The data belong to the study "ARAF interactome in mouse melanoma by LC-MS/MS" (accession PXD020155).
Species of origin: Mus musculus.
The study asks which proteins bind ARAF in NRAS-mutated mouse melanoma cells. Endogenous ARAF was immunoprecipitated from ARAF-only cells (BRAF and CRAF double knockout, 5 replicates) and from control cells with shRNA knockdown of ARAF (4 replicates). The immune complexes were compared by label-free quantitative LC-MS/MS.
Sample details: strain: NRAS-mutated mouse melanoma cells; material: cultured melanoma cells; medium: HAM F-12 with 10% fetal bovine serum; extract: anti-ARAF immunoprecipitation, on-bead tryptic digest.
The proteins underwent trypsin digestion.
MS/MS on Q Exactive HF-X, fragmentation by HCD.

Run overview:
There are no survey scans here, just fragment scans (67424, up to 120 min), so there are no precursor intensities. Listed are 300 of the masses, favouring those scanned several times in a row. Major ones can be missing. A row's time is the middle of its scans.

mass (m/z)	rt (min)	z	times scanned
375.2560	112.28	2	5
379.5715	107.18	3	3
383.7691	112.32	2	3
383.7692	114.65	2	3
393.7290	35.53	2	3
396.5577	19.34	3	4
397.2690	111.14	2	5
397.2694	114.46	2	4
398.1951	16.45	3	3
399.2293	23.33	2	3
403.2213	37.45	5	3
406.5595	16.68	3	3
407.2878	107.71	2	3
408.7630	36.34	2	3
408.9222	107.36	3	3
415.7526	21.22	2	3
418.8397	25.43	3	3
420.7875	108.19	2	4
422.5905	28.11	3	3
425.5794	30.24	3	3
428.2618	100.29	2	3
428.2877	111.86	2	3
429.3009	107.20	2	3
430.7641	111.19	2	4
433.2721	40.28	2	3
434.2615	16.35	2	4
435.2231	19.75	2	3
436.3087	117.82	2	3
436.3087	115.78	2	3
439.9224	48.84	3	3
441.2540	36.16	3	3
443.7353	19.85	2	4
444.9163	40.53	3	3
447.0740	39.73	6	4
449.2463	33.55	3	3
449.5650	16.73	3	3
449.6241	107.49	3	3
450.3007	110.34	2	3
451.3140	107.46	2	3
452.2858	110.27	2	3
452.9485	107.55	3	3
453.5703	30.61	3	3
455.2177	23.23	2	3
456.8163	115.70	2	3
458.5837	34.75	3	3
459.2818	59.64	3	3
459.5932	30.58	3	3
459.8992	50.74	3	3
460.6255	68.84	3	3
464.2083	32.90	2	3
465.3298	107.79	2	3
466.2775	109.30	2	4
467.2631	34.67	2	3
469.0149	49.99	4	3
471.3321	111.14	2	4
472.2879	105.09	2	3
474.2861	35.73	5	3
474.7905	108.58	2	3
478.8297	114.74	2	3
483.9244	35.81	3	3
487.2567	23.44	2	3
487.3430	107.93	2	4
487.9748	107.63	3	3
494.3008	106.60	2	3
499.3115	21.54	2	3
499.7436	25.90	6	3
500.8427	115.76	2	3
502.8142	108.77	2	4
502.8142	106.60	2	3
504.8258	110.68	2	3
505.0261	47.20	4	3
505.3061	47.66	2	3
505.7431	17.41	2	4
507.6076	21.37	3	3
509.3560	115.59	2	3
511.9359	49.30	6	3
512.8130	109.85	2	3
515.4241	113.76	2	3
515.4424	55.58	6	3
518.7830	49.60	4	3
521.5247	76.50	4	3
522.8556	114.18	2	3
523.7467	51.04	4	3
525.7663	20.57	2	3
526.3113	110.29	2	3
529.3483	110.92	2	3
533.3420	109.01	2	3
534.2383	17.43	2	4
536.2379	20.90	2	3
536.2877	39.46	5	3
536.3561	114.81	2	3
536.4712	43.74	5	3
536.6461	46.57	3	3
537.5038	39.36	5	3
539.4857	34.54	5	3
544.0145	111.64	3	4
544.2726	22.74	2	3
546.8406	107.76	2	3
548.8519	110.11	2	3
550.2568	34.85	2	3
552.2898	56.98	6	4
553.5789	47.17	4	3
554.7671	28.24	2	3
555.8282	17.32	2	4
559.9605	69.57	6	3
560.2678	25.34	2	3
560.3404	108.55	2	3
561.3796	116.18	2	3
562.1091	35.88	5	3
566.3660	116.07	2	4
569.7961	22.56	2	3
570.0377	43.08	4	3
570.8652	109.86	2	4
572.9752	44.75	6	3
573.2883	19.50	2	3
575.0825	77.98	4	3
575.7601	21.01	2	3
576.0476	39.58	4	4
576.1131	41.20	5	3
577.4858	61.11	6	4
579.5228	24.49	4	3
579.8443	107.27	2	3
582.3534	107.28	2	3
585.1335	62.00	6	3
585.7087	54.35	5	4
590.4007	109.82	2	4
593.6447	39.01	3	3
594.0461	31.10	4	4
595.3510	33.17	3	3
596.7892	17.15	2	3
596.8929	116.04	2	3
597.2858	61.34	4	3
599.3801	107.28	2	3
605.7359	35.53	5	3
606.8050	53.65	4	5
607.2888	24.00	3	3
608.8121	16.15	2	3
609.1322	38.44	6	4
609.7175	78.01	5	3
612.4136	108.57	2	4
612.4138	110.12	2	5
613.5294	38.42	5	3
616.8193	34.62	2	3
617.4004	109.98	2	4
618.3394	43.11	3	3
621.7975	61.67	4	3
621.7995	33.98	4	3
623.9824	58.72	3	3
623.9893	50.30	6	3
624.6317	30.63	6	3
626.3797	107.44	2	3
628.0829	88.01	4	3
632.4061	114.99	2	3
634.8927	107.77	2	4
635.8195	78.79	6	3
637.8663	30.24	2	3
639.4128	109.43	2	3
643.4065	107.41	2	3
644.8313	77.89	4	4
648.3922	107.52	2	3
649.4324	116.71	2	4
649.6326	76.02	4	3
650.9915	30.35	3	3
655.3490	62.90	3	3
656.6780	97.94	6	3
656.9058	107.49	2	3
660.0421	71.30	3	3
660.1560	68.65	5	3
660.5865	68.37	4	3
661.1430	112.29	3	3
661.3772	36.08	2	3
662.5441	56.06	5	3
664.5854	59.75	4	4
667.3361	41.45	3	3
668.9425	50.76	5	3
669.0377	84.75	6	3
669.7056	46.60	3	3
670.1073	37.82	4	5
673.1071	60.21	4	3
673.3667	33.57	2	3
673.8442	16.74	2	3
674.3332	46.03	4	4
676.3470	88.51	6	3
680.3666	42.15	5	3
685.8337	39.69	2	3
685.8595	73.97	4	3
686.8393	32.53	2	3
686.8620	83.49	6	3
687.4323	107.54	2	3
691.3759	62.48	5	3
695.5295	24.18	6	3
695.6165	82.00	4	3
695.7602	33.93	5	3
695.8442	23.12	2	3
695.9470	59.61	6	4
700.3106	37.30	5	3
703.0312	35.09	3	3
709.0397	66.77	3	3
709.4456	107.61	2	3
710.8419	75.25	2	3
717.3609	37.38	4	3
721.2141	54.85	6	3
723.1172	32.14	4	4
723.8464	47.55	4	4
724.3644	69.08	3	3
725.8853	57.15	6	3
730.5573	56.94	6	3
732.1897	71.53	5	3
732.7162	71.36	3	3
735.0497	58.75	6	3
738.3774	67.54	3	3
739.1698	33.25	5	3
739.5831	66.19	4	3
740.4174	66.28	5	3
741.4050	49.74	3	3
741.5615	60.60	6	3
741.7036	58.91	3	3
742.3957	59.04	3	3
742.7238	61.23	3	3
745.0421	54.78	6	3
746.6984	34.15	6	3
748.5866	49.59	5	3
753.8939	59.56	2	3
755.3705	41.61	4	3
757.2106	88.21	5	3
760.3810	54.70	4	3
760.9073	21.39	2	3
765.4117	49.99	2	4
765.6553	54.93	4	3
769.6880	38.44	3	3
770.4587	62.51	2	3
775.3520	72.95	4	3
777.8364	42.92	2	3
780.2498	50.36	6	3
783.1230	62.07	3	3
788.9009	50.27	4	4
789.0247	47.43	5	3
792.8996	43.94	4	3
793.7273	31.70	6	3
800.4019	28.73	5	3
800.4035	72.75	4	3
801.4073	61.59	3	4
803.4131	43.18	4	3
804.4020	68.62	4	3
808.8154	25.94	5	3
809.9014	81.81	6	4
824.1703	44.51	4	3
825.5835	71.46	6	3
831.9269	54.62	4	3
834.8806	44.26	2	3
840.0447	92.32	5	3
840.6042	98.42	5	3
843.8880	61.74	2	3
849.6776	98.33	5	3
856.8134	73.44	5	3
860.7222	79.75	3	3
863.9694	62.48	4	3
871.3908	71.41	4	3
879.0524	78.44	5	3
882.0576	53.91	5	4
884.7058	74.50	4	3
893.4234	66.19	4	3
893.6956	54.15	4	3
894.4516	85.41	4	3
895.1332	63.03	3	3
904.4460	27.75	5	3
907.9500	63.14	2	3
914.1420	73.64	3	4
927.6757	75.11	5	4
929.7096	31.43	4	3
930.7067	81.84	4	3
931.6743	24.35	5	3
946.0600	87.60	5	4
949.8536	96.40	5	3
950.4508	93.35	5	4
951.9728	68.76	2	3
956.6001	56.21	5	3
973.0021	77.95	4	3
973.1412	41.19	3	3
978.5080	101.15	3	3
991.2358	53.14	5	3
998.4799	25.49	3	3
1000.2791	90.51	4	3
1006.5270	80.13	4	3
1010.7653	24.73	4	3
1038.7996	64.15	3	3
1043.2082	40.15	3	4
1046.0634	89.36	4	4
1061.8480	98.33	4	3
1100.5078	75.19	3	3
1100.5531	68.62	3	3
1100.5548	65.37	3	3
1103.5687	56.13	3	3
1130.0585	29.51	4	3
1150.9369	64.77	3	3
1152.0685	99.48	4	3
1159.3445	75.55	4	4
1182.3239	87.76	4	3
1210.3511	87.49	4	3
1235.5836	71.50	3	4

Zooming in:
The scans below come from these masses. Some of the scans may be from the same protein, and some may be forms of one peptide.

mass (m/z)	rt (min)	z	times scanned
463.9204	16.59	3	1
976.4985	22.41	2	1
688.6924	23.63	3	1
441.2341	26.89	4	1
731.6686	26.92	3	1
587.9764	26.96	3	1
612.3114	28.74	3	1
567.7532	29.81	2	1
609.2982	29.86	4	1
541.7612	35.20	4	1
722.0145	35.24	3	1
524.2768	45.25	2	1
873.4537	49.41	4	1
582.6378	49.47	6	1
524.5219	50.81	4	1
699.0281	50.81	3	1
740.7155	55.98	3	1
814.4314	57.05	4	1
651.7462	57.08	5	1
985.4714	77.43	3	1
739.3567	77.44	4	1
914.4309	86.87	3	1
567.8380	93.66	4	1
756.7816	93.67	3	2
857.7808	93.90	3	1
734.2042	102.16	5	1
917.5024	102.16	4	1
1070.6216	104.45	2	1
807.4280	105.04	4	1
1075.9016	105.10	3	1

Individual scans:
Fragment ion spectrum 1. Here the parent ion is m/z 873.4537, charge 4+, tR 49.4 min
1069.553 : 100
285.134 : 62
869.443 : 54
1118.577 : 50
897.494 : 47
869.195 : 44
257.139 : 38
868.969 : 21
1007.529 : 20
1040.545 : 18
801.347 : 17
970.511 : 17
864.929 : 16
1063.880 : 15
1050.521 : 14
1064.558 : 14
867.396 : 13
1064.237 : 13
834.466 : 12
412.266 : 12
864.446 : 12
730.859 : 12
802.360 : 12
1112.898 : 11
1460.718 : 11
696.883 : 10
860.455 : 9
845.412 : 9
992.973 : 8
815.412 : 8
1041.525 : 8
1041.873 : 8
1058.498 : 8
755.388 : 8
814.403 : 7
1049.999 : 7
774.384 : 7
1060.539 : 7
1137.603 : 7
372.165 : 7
Best candidate: HFSVNTDYPRPVQSNSLGVPNGETAPPLKGRR (confidence 0.90)
Annotation:
y30^3+: 1069.553
b2: 285.134
p-17^4+ isotope: 869.443
y31^3+: 1118.577
y25^3+: 897.494
p-17^4+: 869.195
a2: 257.139
p-18^4+: 868.969
y28^3+: 1007.529
y29^3+: 1040.545
b7: 801.347
y7^2+: 412.266
y13^2+: 696.883
b19-17^2+: 1041.525
b19^2+: 1049.999
y22^2+: 1137.603
b3: 372.165

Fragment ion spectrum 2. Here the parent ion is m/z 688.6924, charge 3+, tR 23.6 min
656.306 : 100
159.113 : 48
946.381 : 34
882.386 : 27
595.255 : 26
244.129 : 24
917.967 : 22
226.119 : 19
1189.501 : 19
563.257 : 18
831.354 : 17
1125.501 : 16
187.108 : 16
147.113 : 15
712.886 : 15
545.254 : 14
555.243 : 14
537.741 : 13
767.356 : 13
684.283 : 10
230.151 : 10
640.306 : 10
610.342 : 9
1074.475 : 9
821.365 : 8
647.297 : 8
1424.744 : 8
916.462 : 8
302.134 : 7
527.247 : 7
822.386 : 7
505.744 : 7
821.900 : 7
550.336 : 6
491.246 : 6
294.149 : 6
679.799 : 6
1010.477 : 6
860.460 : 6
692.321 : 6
Best candidate: TKDASHPLGLQHNDGAFKK (confidence 0.90)
Annotation:
y17^2+: 917.967
y1: 147.113
y13^2+: 712.886
b2: 230.151
b6: 640.306
y8: 916.462
b16^2+: 821.900
y5: 550.336
y16^2+: 860.460
Likely interfering peptide: SVDKDFESSSM(ox)K, 2+, precursor 688.31. Ions: b2 187.108, y2 294.149, b3 302.134, b5 545.254, y5 555.243, y6 684.283, b6 692.321, b7 821.365, y7 831.354, y8 946.381, y9 1074.475, y10 1189.501

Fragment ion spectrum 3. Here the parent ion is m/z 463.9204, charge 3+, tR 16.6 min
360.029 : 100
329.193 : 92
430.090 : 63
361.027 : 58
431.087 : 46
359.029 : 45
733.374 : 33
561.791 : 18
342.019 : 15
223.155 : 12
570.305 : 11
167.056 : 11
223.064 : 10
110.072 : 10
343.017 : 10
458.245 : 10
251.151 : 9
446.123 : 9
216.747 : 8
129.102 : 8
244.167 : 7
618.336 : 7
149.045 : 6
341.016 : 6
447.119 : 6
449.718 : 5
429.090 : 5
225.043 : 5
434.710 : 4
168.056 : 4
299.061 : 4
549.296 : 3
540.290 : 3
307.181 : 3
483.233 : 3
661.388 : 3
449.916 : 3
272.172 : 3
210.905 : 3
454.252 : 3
Best candidate: HLPRNDTRQPR (confidence 0.90)
Annotation:
y5^2+: 329.193
b6: 733.374
y9-17^2+: 561.791
a2: 223.155
y9^2+: 570.305
Imm-H: 110.072
p-17^3+: 458.245
b2: 251.151
int PRND: 483.233
y2: 272.172

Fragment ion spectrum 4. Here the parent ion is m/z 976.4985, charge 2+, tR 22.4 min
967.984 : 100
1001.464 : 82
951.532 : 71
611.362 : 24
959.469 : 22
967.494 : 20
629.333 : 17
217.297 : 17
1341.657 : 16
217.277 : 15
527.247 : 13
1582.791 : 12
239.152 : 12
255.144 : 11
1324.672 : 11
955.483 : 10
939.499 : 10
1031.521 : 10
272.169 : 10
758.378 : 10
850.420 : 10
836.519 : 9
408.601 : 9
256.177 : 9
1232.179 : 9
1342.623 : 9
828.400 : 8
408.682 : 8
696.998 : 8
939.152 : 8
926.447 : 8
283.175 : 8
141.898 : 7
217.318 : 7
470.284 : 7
Best candidate: VRNVAAPKDNEESQAAPR (confidence 0.90)
Annotation:
p-17^2+: 967.984
y9: 1001.464
b9: 951.532
b6: 611.362
p-18^2+: 967.494
y6: 629.333
y12: 1341.657
y15: 1582.791
b2-17: 239.152
y2-17: 255.144
y2: 272.169
y7: 758.378
b8: 836.519
b2: 256.177

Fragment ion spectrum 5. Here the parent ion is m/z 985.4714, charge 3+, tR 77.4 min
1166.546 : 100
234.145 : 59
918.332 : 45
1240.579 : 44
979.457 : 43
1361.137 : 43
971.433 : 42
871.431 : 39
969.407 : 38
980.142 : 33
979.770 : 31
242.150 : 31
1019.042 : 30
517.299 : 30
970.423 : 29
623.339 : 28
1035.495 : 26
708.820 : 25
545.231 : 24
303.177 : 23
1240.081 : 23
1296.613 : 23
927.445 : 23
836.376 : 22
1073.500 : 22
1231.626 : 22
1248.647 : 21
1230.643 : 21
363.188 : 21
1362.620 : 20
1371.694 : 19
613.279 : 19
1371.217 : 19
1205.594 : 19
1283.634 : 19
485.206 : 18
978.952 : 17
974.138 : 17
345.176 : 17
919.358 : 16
Best candidate: GRSEDEEDLGTARPSAPSTLFDFLESK (confidence 0.90)
Annotation:
b22^2+: 1166.546
y2: 234.145
b8: 918.332
b23^2+ isotope: 1240.579
p-18^3+: 979.457
b25^2+: 1361.137
y19^2+: 1019.042
b19-17^2+: 970.423
y5: 623.339
b20^2+: 1035.495
b13^2+: 708.820
b5: 545.231
b23^2+: 1240.081
b24^2+: 1296.613
b16^2+: 836.376
y3: 363.188
y25-17^2+: 1362.620
y22^2+: 1205.594
y11: 1283.634
b19^2+: 978.952
y3-18: 345.176

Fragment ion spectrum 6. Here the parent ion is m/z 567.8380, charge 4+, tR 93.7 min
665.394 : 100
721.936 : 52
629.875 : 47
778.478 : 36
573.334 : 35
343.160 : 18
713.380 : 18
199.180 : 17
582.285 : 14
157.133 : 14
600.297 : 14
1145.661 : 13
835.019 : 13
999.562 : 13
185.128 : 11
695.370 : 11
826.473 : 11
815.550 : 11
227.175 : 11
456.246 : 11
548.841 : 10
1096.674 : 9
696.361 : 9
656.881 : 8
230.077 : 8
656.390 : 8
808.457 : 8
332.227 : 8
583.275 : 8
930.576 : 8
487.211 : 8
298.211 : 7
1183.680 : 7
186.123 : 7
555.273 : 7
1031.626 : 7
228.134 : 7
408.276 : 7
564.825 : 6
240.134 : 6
Best candidate: GSINDIILIALNTDLRTIGKK (confidence 0.99)
Annotation:
y12^2+: 665.394
y13^2+: 721.936
y11^2+: 629.875
y14^2+: 778.478
y10^2+: 573.334
int IND: 343.160
b7: 713.380
int II-28: 199.180
b6-18: 582.285
int IA-28: 157.133
b6: 600.297
y10: 1145.661
y15^2+: 835.019
int IA: 185.128
b7-18: 695.370
b8: 826.473
y7: 815.550
int II: 227.175
int INDI: 456.246
b7-17: 696.361
y12-17^2+: 656.881
int ND: 230.077
y12-18^2+: 656.390
b8-18: 808.457
y3: 332.227
b6-17: 583.275
y8: 930.576
b5: 487.211
int LIA: 298.211
int GK: 186.123
y9: 1031.626
int IN: 228.134
y7^2+: 408.276
y10-17^2+: 564.825
b3-18: 240.134

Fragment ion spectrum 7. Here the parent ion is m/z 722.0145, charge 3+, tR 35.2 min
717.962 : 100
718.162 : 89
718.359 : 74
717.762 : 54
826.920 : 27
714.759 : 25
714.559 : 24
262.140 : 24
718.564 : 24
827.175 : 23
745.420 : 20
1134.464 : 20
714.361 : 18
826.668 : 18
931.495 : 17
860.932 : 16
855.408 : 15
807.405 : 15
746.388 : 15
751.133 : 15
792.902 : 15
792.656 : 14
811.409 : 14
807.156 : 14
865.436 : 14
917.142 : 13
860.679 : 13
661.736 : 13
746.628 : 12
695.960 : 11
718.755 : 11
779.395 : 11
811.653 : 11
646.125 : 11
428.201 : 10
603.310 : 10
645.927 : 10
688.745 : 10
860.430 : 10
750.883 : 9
Best candidate: GSERPSSSSGSDVWAEERIK (confidence 0.60); or other (confidence 0.40)
Annotation:
y6: 745.420
b12: 1134.464
y7: 931.495

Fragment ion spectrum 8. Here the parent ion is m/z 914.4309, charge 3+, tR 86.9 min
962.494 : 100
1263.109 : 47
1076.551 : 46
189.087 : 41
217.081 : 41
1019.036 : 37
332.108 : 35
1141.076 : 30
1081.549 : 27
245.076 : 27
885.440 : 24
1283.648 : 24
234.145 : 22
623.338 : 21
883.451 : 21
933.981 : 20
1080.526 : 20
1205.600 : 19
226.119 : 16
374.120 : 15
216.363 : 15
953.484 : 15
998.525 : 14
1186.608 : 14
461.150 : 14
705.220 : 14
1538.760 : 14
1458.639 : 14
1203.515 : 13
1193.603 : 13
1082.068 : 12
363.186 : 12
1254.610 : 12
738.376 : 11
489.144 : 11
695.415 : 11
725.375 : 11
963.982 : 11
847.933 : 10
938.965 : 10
Against scan 5, this peptide measures about 213.12 Da lighter. The peaks in common include scan 5's y2, y3, y5, y11, y19^2+ and y22^2+. Moved by the same mass: scan 5's b5 to 332.108 (b3 here), b8 to 705.220 (b6 here).
Best candidate: SEDEEDLGTARPSAPSTLFDFLESK (confidence 0.99)
Annotation:
y18^2+: 962.494
y23^2+: 1263.109
y20^2+: 1076.551
a2: 189.087
b2: 217.081
y19^2+: 1019.036
b3: 332.108
y21^2+: 1141.076
y9-18: 1081.549
int ED: 245.076
y7: 885.440
y11: 1283.648
y2: 234.145
y5: 623.338
y16^2+: 883.451
y17^2+: 933.981
y22^2+: 1205.600
int EDE: 374.120
y18-18^2+: 953.484
y8: 998.525
y10: 1186.608
b4: 461.150
b6: 705.220
y14: 1538.760
b14: 1458.639
b11: 1203.515
y3: 363.186
y23-17^2+: 1254.610
y6: 738.376
int DEED: 489.144
y15^2+: 847.933

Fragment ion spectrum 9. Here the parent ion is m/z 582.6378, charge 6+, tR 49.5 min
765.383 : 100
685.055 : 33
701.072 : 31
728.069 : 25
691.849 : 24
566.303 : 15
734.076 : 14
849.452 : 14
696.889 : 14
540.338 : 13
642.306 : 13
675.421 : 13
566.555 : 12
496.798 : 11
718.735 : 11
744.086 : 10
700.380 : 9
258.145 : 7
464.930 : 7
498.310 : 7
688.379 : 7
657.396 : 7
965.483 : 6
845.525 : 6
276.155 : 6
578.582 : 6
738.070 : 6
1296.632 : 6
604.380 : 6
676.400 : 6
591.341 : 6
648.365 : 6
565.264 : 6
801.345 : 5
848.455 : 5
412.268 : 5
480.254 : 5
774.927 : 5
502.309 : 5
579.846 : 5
Same neutral mass as scan 1, at another charge and at about the same time. The peaks in common include that scan's b7, y7^2+ and y13^2+.
Best candidate: HFSVNTDYPRPVQSNSLGVPNGETAPPLKGRR (confidence 0.60); or other (confidence 0.40)
Annotation:
y13^2+: 696.889
y13^3+: 464.930
y9^2+: 498.310
y13-17^2+: 688.379
b11-18: 1296.632
y11^2+: 591.341
y12^2+: 648.365
b7: 801.345
y7^2+: 412.268
y15^2+: 774.927

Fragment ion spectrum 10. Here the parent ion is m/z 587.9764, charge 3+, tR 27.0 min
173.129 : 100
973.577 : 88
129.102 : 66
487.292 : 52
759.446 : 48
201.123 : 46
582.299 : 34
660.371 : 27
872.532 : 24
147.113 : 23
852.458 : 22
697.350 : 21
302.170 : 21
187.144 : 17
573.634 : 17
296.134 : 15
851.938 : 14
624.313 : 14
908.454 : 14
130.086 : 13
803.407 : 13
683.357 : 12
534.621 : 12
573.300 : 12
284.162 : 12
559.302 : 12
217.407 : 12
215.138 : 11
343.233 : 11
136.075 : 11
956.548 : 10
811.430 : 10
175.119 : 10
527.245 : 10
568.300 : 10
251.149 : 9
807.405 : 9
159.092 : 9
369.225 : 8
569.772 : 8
Best candidate: RSTRPTQQFYQPPR (confidence 0.90)
Annotation:
p-17^3+: 582.299
b11^2+: 697.350
b10-18^2+: 624.313
y13^2+: 803.407
Imm-Y: 136.075
y1: 175.119
b4^2+: 251.149
y6: 807.405
y3: 369.225

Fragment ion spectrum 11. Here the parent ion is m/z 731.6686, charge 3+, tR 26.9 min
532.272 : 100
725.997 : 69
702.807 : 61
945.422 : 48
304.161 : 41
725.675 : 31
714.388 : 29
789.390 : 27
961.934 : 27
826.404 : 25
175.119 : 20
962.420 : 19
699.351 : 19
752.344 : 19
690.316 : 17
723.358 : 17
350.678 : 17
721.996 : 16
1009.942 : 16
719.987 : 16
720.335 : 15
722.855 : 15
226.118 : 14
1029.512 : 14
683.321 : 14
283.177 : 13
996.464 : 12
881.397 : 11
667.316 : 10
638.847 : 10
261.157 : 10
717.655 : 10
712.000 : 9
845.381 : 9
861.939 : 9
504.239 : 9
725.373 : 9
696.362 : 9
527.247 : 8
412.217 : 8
Best candidate: NRGSERPSSSSGSDVWAEER (confidence 0.90)
Annotation:
p-17^3+: 725.997
b14^2+: 702.807
b18^2+: 945.422
y2: 304.161
y6: 789.390
y18^2+: 961.934
y1: 175.119
b15^2+: 752.344
y5: 690.316
b6^2+: 350.678
b19^2+: 1009.942
b6-17: 683.321
y16-17^2+: 881.397
b16^2+: 845.381
y4: 504.239

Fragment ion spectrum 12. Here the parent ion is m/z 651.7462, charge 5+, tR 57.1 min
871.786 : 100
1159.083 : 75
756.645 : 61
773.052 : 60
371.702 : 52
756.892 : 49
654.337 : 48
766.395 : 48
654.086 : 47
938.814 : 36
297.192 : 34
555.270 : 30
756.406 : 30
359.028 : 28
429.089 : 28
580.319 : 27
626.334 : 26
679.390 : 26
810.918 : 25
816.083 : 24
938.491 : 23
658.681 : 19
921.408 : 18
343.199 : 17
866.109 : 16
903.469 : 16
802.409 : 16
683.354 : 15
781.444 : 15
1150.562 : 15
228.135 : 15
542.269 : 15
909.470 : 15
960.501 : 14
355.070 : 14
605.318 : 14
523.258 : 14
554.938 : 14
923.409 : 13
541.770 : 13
Best candidate: TLQVSLPAKPANDNDEFEKQRTAAIAEVAK (confidence 0.90)
Annotation:
y24^3+: 871.786
y21^2+: 1159.083
y21^3+: 773.052
int PAK: 297.192
y26^3+: 938.491
b3: 343.199
y16^2+: 903.469
y14^2+: 781.444
y21-17^2+: 1150.562
y25^3+: 909.470
y17^2+: 960.501

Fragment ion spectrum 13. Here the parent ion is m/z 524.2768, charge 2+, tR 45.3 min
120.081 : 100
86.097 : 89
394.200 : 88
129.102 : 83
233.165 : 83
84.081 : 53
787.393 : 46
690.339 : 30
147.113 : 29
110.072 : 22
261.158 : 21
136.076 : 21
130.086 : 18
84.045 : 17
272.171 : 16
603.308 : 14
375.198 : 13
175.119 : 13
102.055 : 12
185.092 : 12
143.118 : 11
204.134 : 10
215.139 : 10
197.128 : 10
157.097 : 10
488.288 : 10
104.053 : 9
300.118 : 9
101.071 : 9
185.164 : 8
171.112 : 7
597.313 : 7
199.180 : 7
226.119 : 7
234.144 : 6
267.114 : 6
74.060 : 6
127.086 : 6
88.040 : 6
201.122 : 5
Best candidate: FLPSDINGGK (confidence 0.99)
Annotation:
Imm-F: 120.081
Imm-L/I: 86.097
y8^2+: 394.200
y1-18: 129.102
a2: 233.165
Imm-K-17: 84.081
b7: 787.393
y7: 690.339
y1: 147.113
b2: 261.158
y1-17: 130.086
y6: 603.308
y4: 375.198
int PS: 185.092
y2: 204.134
int PS-28: 157.097
int PSD: 300.118
Imm-D: 88.040

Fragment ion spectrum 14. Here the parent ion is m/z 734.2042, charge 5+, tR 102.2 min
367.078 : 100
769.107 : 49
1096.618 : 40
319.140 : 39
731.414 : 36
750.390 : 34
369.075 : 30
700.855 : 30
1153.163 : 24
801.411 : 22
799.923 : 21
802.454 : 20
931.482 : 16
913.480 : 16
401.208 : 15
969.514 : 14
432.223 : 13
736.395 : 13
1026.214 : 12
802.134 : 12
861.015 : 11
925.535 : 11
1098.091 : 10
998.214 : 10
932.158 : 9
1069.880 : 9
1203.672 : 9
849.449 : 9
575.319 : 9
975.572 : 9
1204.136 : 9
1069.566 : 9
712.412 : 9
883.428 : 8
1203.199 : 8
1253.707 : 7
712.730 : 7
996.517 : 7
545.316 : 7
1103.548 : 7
Best candidate: NGFLLLSDSNTTVLGGEVEHLIDKWALQRSLLK (confidence 0.90)
Annotation:
y20^3+: 769.107
y19^2+: 1096.618
b3: 319.140
y19^3+: 731.414
y20^2+: 1153.163
b4: 432.223
y21^3+: 802.134
y14^2+: 861.015
y15^2+: 925.535
b29^3+: 1069.880
y18^3+: 712.412
b5: 545.316

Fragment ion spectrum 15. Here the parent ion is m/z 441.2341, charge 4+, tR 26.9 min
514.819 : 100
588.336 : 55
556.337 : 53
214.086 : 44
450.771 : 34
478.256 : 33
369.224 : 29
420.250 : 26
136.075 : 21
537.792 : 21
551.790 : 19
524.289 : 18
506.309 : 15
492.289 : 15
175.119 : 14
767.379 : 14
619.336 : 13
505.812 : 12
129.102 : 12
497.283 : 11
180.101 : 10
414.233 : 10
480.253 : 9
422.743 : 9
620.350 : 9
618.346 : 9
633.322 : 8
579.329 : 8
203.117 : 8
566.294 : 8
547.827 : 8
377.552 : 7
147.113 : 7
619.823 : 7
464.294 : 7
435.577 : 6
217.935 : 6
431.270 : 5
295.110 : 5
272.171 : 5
Best candidate: RSTRPTQQFYQPPR (confidence 0.99)
Annotation:
b8^2+: 478.256
y3: 369.224
Imm-Y: 136.075
b9^2+: 551.790
y1: 175.119
y4: 497.283
y4-17: 480.253
b10^2+: 633.322
y2: 272.171

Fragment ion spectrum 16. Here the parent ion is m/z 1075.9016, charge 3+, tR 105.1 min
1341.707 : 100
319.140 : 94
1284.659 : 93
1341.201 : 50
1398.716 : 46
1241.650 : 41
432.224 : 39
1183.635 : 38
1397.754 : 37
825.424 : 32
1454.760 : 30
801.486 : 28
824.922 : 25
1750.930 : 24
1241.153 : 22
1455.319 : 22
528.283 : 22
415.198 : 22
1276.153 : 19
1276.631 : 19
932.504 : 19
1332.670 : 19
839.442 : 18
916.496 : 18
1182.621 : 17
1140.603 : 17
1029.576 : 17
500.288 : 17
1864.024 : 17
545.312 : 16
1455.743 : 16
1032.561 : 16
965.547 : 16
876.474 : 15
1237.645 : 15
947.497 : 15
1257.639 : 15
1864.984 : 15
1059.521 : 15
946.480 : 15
Against scan 14, the neutral mass is about 441.30 Da lighter. Shared peaks include scan 14's b3, b4 and b5. Shifted by that mass, divided by the ion's charge: scan 14's y20^2+ to 932.504 (y16^2+ here).
Best candidate: NGFLLLSDSNTTVLGGEVEHLIDKWALQR (confidence 0.90)
Annotation:
y24^2+ isotope: 1341.707
b3: 319.140
y23^2+: 1284.659
y24^2+: 1341.201
y22^2+ isotope: 1241.650
b4: 432.224
y21^2+: 1183.635
y25^2+: 1397.754
y6: 801.486
y15: 1750.930
y22^2+: 1241.153
b5-17: 528.283
b4-17: 415.198
y23-17^2+: 1276.153
y16^2+: 932.504
y24-17^2+: 1332.670
y7: 916.496
y8: 1029.576
y16: 1864.024
b5: 545.312
y18^2+: 1032.561
b9: 947.497

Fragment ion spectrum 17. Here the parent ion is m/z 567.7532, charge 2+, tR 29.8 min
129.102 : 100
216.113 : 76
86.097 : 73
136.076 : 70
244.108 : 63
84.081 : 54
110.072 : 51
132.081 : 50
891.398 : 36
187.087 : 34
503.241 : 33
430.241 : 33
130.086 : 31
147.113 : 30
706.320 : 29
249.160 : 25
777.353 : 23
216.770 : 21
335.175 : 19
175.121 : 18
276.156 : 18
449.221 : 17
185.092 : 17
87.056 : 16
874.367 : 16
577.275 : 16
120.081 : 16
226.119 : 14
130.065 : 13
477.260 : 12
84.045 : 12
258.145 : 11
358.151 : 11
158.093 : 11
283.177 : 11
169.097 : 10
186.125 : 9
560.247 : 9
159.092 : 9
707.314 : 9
Best candidate: GWNAEQNGMK (confidence 0.99)
Annotation:
y1-18: 129.102
a2: 216.113
b2: 244.108
Imm-K-17: 84.081
y8: 891.398
y1-17: 130.086
y1: 147.113
y6: 706.320
y7: 777.353
y3: 335.175
y4: 449.221
Imm-N: 87.056
y8-17: 874.367
y5: 577.275
Imm-E-18: 84.045
b3: 358.151
y5-17: 560.247
Imm-W: 159.092

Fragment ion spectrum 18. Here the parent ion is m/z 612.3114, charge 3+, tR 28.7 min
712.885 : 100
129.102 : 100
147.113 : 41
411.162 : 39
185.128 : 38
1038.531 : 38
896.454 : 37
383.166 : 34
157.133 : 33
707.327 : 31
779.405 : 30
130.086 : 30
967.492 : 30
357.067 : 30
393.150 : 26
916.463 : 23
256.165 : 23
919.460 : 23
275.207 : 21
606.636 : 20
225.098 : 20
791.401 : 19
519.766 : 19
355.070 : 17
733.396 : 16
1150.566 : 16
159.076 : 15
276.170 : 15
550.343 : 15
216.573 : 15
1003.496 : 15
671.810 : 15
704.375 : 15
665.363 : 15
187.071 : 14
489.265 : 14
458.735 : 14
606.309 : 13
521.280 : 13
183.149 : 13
Against scan 2, this peptide measures about 229.14 Da lighter. Recurring here: that scan's y1, y8 and y13^2+. Shifted by that mass, divided by the ion's charge: scan 2's b6 to 411.162 (b4 here), b16^2+ to 707.327 (b14^2+ here).
Best candidate: DASHPLGLQHNDGAFKK (confidence 0.99)
Annotation:
y13^2+: 712.885
y1-18: 129.102
y1: 147.113
b4: 411.162
a4: 383.166
b14^2+: 707.327
y7: 779.405
y1-17: 130.086
b4-18: 393.150
y8: 916.463
b9: 919.460
y2: 275.207
p-17^3+: 606.636
int SH: 225.098
b8: 791.401
a2: 159.076
int FK: 276.170
b13^2+: 671.810
y13-17^2+: 704.375
y6: 665.363
b2: 187.071
y8^2+: 458.735
p-18^3+: 606.309
y14^3+: 521.280

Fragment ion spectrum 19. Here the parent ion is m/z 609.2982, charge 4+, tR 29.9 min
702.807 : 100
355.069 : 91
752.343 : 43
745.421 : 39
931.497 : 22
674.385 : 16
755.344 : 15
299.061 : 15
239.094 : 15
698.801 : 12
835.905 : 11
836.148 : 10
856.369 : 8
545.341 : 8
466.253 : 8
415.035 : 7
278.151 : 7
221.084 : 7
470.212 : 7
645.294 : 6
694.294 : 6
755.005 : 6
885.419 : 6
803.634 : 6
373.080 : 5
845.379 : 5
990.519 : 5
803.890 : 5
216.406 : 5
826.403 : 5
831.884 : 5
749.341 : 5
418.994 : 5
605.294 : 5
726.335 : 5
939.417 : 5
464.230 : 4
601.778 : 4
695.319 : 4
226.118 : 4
Relative to scan 11, this peptide measures about 241.18 Da heavier. Shared peaks include that scan's b14^2+, b15^2+ and b16^2+. Shifted by that mass: scan 11's y2 to 545.341 (y4 here), y4 to 745.421 (y6 here), y5 to 931.497 (y7 here).
Best candidate: NRGSERPSSSSGSDVWAEERIK (confidence 0.90)
Annotation:
b14^2+: 702.807
b15^2+: 752.343
y6: 745.421
y7: 931.497
y5: 674.385
y4: 545.341
y7^2+: 466.253
b13^2+: 645.294
b14-17^2+: 694.294
b16^2+: 845.379
b12^2+: 601.778

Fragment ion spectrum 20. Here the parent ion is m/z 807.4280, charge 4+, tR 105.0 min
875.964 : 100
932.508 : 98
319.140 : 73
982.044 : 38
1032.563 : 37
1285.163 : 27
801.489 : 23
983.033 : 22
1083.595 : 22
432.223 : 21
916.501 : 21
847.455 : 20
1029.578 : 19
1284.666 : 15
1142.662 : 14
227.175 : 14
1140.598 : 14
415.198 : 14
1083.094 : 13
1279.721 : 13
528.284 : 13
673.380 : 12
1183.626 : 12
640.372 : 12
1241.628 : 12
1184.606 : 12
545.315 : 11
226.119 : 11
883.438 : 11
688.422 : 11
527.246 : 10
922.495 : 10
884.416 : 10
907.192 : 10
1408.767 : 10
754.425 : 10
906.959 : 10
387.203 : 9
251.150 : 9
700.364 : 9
Best candidate: NGFLLLSDSNTTVLGGEVEHLIDKWALQR with an M+1 precursor (confidence 0.98)
Annotation:
y15^2+: 875.964
y16^2+: 932.508
b3: 319.140
y17^2+: 982.044
y18^2+: 1032.563
y23^2+ isotope: 1285.163
y6: 801.489
y19^2+ isotope: 1083.595
b4: 432.223
y7: 916.501
y14^2+: 847.455
y8: 1029.578
y23^2+: 1284.666
y9: 1142.662
int LL: 227.175
b4-17: 415.198
y19^2+: 1083.094
y10: 1279.721
b5-17: 528.284
y5: 673.380
y21^2+: 1183.626
y10^2+: 640.372
b5: 545.315
y11: 1408.767
y12^2+: 754.425
int HL: 251.150

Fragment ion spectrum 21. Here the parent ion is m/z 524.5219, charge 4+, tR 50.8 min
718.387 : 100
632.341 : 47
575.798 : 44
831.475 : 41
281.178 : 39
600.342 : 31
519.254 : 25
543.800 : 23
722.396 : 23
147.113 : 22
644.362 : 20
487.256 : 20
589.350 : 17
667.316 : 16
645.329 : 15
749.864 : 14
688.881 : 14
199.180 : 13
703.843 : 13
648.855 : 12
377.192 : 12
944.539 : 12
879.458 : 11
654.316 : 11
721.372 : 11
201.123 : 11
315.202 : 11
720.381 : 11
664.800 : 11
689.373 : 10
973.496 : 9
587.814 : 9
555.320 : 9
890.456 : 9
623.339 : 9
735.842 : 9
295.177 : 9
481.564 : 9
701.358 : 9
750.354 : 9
Best candidate: FYRAEVEALHSSGMTAVVK (confidence 0.60); or other (confidence 0.40)
Annotation:
y1: 147.113
b5: 667.316
y9: 879.458

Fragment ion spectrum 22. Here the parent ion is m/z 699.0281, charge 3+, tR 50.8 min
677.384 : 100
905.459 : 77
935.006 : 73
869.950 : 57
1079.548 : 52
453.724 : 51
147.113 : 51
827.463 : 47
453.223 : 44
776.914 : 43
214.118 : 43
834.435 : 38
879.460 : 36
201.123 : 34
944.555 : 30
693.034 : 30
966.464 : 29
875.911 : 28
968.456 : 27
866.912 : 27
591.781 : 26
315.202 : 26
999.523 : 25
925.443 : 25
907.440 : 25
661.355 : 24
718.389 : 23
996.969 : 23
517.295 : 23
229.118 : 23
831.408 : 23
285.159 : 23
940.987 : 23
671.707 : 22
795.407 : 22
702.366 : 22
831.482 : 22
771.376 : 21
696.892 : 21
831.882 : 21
Best candidate: FYRAEVEALHSSGMTAVVK (confidence 0.90)
Annotation:
b9: 1079.548
y1: 147.113
y9: 879.460
b8: 966.464
b16^2+: 875.911
b16-18^2+: 866.912
b17^2+: 925.443
b15-17^2+: 831.882

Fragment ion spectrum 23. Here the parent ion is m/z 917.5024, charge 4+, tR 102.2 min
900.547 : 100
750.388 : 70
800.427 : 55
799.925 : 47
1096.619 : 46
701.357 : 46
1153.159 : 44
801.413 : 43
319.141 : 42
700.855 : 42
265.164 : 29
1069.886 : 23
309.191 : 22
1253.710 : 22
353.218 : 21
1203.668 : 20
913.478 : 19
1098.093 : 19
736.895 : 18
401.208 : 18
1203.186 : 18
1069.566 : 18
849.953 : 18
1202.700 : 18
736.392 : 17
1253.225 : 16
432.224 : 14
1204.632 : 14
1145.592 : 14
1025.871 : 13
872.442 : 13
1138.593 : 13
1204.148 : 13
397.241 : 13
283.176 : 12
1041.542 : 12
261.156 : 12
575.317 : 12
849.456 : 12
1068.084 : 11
Same neutral mass as scan 14, at another charge and at about the same time. Shared peaks include scan 14's b3, b4, b29^3+, y19^2+ and y20^2+.
Best candidate: NGFLLLSDSNTTVLGGEVEHLIDKWALQRSLLK (confidence 0.90)
Annotation:
y19^2+: 1096.619
y20^2+: 1153.159
b3: 319.141
b29^3+: 1069.886
y21^2+: 1202.700
y22^2+: 1253.225
b4: 432.224
y18^2+: 1068.084

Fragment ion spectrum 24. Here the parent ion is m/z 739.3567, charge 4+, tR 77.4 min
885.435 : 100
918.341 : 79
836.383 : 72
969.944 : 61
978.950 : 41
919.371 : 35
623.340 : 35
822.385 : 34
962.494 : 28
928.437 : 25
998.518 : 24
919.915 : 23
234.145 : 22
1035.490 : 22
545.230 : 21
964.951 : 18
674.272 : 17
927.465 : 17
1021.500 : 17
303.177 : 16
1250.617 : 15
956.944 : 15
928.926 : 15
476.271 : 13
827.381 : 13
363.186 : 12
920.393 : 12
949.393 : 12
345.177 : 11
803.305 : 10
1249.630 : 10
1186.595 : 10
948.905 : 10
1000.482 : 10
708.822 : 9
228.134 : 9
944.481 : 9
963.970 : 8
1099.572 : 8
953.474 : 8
The same neutral mass as scan 5, at another charge and at about the same time. Recurring here: scan 5's b8, b13^2+, b16^2+, b19^2+, b20^2+, y2, y3 and y5.
Best candidate: GRSEDEEDLGTARPSAPSTLFDFLESK (confidence 0.99)
Annotation:
y7: 885.435
b8: 918.341
b16^2+: 836.383
b19-18^2+: 969.944
b19^2+: 978.950
y5: 623.340
y18^2+: 962.494
y8: 998.518
b18-17^2+: 919.915
y2: 234.145
b20^2+: 1035.490
b5: 545.230
b6: 674.272
y4: 476.271
b16-18^2+: 827.381
y3: 363.186
y3-18: 345.177
b7: 803.305
y10: 1186.595
b13^2+: 708.822
y9: 1099.572

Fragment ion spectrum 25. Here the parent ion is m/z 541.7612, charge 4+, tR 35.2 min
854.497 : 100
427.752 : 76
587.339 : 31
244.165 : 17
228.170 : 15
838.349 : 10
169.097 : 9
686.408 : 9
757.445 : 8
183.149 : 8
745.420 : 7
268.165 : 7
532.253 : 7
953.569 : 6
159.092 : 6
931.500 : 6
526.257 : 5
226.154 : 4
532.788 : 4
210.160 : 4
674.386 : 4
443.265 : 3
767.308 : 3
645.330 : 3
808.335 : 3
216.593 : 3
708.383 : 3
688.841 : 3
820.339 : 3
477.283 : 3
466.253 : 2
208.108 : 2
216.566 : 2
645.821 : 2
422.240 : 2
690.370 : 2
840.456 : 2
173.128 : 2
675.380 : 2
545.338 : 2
Compared with scan 19, the neutral mass is about 270.15 Da lighter. Shared peaks include scan 19's y4, y5, y6, y7 and y7^2+.
Best candidate: GSERPSSSSGSDVWAEERIK (confidence 0.90)
Annotation:
y6: 745.420
Imm-W: 159.092
y7: 931.500
y5: 674.386
y11^2+: 645.330
y12^2+: 688.841
y7^2+: 466.253
y4: 545.338
Likely interfering peptide: KVPAVPETLK, 2+, precursor 541.33. Ions: b2 228.170, y5 587.339, y6 686.408, y7 757.445, y8 854.497, y9 953.569

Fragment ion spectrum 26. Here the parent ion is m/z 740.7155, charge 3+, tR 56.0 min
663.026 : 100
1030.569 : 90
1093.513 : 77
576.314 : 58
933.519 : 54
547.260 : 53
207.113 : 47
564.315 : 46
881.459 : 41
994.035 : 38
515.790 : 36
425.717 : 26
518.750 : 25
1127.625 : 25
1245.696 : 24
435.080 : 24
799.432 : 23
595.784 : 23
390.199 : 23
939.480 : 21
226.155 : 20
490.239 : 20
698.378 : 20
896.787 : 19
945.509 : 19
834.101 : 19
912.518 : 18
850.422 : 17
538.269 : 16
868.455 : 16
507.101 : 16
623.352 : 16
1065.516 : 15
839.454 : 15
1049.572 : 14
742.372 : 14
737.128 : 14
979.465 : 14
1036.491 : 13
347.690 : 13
Best candidate: HNRSNIGAEGGPPPFLPFGQK (confidence 0.90)
Annotation:
y9: 1030.569
b11: 1093.513
y5: 576.314
y8: 933.519
b11^2+: 547.260
y10^2+: 564.315
y9^2+: 515.790
b8^2+: 425.717
b10^2+: 518.750
y10: 1127.625
b12^2+: 595.784
b7^2+: 390.199
b9^2+: 490.239
b8: 850.422
a11: 1065.516
b9: 979.465
b10: 1036.491

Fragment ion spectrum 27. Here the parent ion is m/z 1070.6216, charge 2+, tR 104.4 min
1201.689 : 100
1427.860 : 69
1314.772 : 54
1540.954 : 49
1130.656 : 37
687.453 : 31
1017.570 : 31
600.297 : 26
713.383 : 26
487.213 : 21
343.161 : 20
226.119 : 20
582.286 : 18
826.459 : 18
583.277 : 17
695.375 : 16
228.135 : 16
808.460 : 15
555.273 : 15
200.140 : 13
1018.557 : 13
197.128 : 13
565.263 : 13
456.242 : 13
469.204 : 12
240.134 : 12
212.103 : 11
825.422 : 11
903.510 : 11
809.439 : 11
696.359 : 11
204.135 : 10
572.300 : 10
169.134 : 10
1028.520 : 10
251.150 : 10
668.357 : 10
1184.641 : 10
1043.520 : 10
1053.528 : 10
Compared with scan 6, the neutral mass is about 128.09 Da lighter. The peaks in common include that scan's b5, b6, b7 and b8. Shifted by that mass: scan 6's y3 to 204.135 (y2 here), y7 to 687.453 (y6 here), y10 to 1017.570 (y9 here).
Best candidate: GSINDIILIALNTDLRTIGK (confidence 0.99)
Annotation:
y11: 1201.689
y13: 1427.860
y12: 1314.772
y14: 1540.954
y10: 1130.656
y6: 687.453
y9: 1017.570
b6: 600.297
b7: 713.383
b5: 487.213
int IND: 343.161
b6-18: 582.286
b8: 826.459
b6-17: 583.277
b7-18: 695.375
int IN: 228.135
b8-18: 808.460
int IN-28: 200.140
int INDI: 456.242
b5-18: 469.204
b3-18: 240.134
b8-17: 809.439
b7-17: 696.359
y2: 204.135
a6: 572.300

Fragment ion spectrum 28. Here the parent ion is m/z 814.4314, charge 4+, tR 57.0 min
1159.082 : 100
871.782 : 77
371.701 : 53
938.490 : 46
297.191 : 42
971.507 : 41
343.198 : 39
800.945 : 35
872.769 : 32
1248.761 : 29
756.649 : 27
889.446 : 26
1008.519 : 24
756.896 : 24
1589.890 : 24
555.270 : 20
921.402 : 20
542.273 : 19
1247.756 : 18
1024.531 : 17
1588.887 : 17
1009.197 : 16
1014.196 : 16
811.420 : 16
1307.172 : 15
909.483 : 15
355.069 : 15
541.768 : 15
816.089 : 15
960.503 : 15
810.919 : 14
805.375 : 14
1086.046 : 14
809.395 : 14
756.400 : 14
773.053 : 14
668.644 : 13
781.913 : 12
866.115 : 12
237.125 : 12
The same neutral mass as scan 12, in a different charge state and at about the same time. Recurring here: that scan's b3, y17^2+, y21^2+, y21^3+, y24^3+, y25^3+ and y26^3+.
Best candidate: TLQVSLPAKPANDNDEFEKQRTAAIAEVAK (confidence 0.60); or other (confidence 0.40)
Annotation:
y21^2+: 1159.082
y24^3+: 871.782
y26^3+: 938.490
int PAK: 297.191
y27^3+: 971.507
b3: 343.198
y28^3+: 1014.196
y24^2+: 1307.172
y25^3+: 909.483
y17^2+: 960.503
y21^3+: 773.053

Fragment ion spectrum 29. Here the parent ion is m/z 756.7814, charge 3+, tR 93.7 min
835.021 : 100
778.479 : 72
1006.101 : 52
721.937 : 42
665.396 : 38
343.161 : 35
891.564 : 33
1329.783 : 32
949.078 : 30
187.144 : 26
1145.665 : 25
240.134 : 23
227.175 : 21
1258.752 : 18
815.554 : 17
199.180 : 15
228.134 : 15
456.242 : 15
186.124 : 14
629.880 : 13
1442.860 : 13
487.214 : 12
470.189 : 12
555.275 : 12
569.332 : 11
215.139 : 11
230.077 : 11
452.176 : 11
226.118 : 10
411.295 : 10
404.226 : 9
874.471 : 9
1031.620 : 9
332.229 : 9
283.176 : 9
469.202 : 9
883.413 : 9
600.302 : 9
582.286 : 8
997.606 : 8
Same neutral mass as scan 6, in a different charge state and at about the same time. Shared peaks include that scan's y7, y9, y10, y11^2+, y12^2+, y13^2+, y14^2+ and y15^2+.
Best candidate: GSINDIILIALNTDLRTIGKK (confidence 0.99)
Annotation:
y15^2+: 835.021
y14^2+: 778.479
y18^2+: 1006.101
y13^2+: 721.937
y12^2+: 665.396
int IND: 343.161
y16^2+: 891.564
y12: 1329.783
y17^2+: 949.078
int TI-28: 187.144
y10: 1145.665
b3-18: 240.134
int II: 227.175
y11: 1258.752
y7: 815.554
int II-28: 199.180
int IN: 228.134
int INDI: 456.242
int GK: 186.124
y11^2+: 629.880
y13: 1442.860
b5: 487.214
b5-17: 470.189
int TI: 215.139
int ND: 230.077
int ILIA: 411.295
y9: 1031.620
y3: 332.229
b5-18: 469.202
b6: 600.302
b6-18: 582.286

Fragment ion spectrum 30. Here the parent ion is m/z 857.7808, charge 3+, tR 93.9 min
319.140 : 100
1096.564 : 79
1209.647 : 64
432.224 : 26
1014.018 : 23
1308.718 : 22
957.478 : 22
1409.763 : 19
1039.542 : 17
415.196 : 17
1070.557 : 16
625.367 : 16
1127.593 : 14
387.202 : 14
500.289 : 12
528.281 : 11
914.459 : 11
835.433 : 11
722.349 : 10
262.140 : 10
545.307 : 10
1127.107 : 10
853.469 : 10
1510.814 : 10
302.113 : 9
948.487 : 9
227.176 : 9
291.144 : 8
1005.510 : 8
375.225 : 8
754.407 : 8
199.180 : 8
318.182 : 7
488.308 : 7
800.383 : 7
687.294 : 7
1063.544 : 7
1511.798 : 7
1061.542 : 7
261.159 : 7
Relative to scan 16, the neutral mass is about 654.36 Da lighter. The peaks in common include scan 16's b3, b4 and b5. Shifted by that mass, divided by the ion's charge: that scan's y7 to 262.140 (y2 here), y15 to 1096.564 (y10 here), y16 to 1209.647 (y11 here), y23^2+ to 957.478 (y18^2+ here), y24^2+ to 1014.018 (y19^2+ here).
Best candidate: NGFLLLSDSNTTVLGGEVEHLIDK (confidence 0.99)
Annotation:
b3: 319.140
y10: 1096.564
y11: 1209.647
b4: 432.224
y19^2+: 1014.018
y12: 1308.718
y18^2+: 957.478
y13: 1409.763
y9: 1039.542
b4-17: 415.196
y20^2+: 1070.557
y5: 625.367
b5-17: 528.281
y2: 262.140
b5: 545.307
y21^2+: 1127.107
y14: 1510.814
b3-17: 302.113
int LL: 227.176
a3: 291.144
y19-17^2+: 1005.510
y3: 375.225
y6: 754.407
int LL-28: 199.180
int GFL: 318.182
y4: 488.308
int FL: 261.159

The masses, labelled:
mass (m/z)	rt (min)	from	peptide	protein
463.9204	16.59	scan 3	HLPRNDTRQPR	Tdrd3
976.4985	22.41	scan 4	VRNVAAPKDNEESQAAPR	Tdrd3
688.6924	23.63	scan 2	TKDASHPLGLQHNDGAFKK	Tdrd3
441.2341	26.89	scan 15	RSTRPTQQFYQPPR	Tdrd3
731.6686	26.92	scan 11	NRGSERPSSSSGSDVWAEER	Tdrd3
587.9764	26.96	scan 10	RSTRPTQQFYQPPR	Tdrd3
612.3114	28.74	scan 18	DASHPLGLQHNDGAFKK	Tdrd3
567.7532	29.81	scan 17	GWNAEQNGMK	Tdrd3
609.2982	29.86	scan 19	NRGSERPSSSSGSDVWAEERIK	Tdrd3
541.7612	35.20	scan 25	GSERPSSSSGSDVWAEERIK	Tdrd3
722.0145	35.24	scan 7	GSERPSSSSGSDVWAEERIK (uncertain)	Tdrd3, if the peptide is right
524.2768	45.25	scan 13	FLPSDINGGK	Tdrd3
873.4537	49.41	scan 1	HFSVNTDYPRPVQSNSLGVPNGETAPPLKGRR	Tdrd3
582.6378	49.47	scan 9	HFSVNTDYPRPVQSNSLGVPNGETAPPLKGRR (uncertain)	Tdrd3, if the peptide is right
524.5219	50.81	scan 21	FYRAEVEALHSSGMTAVVK (uncertain)	Tdrd3, if the peptide is right
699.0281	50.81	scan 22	FYRAEVEALHSSGMTAVVK	Tdrd3
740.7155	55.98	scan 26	HNRSNIGAEGGPPPFLPFGQK	Tdrd3
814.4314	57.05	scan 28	TLQVSLPAKPANDNDEFEKQRTAAIAEVAK (uncertain)	Tdrd3, if the peptide is right
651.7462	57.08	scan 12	TLQVSLPAKPANDNDEFEKQRTAAIAEVAK	Tdrd3
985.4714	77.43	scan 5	GRSEDEEDLGTARPSAPSTLFDFLESK	Tdrd3
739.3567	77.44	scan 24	GRSEDEEDLGTARPSAPSTLFDFLESK	Tdrd3
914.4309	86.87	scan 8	SEDEEDLGTARPSAPSTLFDFLESK	Tdrd3
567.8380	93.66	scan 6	GSINDIILIALNTDLRTIGKK	Tdrd3
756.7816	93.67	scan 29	GSINDIILIALNTDLRTIGKK	Tdrd3
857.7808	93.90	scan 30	NGFLLLSDSNTTVLGGEVEHLIDK	Tdrd3
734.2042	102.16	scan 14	NGFLLLSDSNTTVLGGEVEHLIDKWALQRSLLK	Tdrd3
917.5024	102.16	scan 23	NGFLLLSDSNTTVLGGEVEHLIDKWALQRSLLK	Tdrd3
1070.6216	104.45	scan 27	GSINDIILIALNTDLRTIGK	Tdrd3
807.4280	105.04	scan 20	NGFLLLSDSNTTVLGGEVEHLIDKWALQR with an M+1 precursor	Tdrd3
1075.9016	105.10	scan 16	NGFLLLSDSNTTVLGGEVEHLIDKWALQR	Tdrd3

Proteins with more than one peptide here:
- Scans 1, 2, 3, 4, 5, 6, 8, 10, 11, 12, 13, 14, 15, 16, 17, 18, 19, 20, 22, 23, 24, 25, 26, 27, 29 and 30: 21 peptides of Tudor domain-containing protein 3 (Tdrd3, Q91W18). These scans cover residues 31-61, 76-93, 137-190, 207-236, 347-373, 396-405, 412-422, 448-469, 480-498, 567-598, 664-682 and 727-740 of its 743 residues. Scans 7, 9, 21 and 28 may belong here too.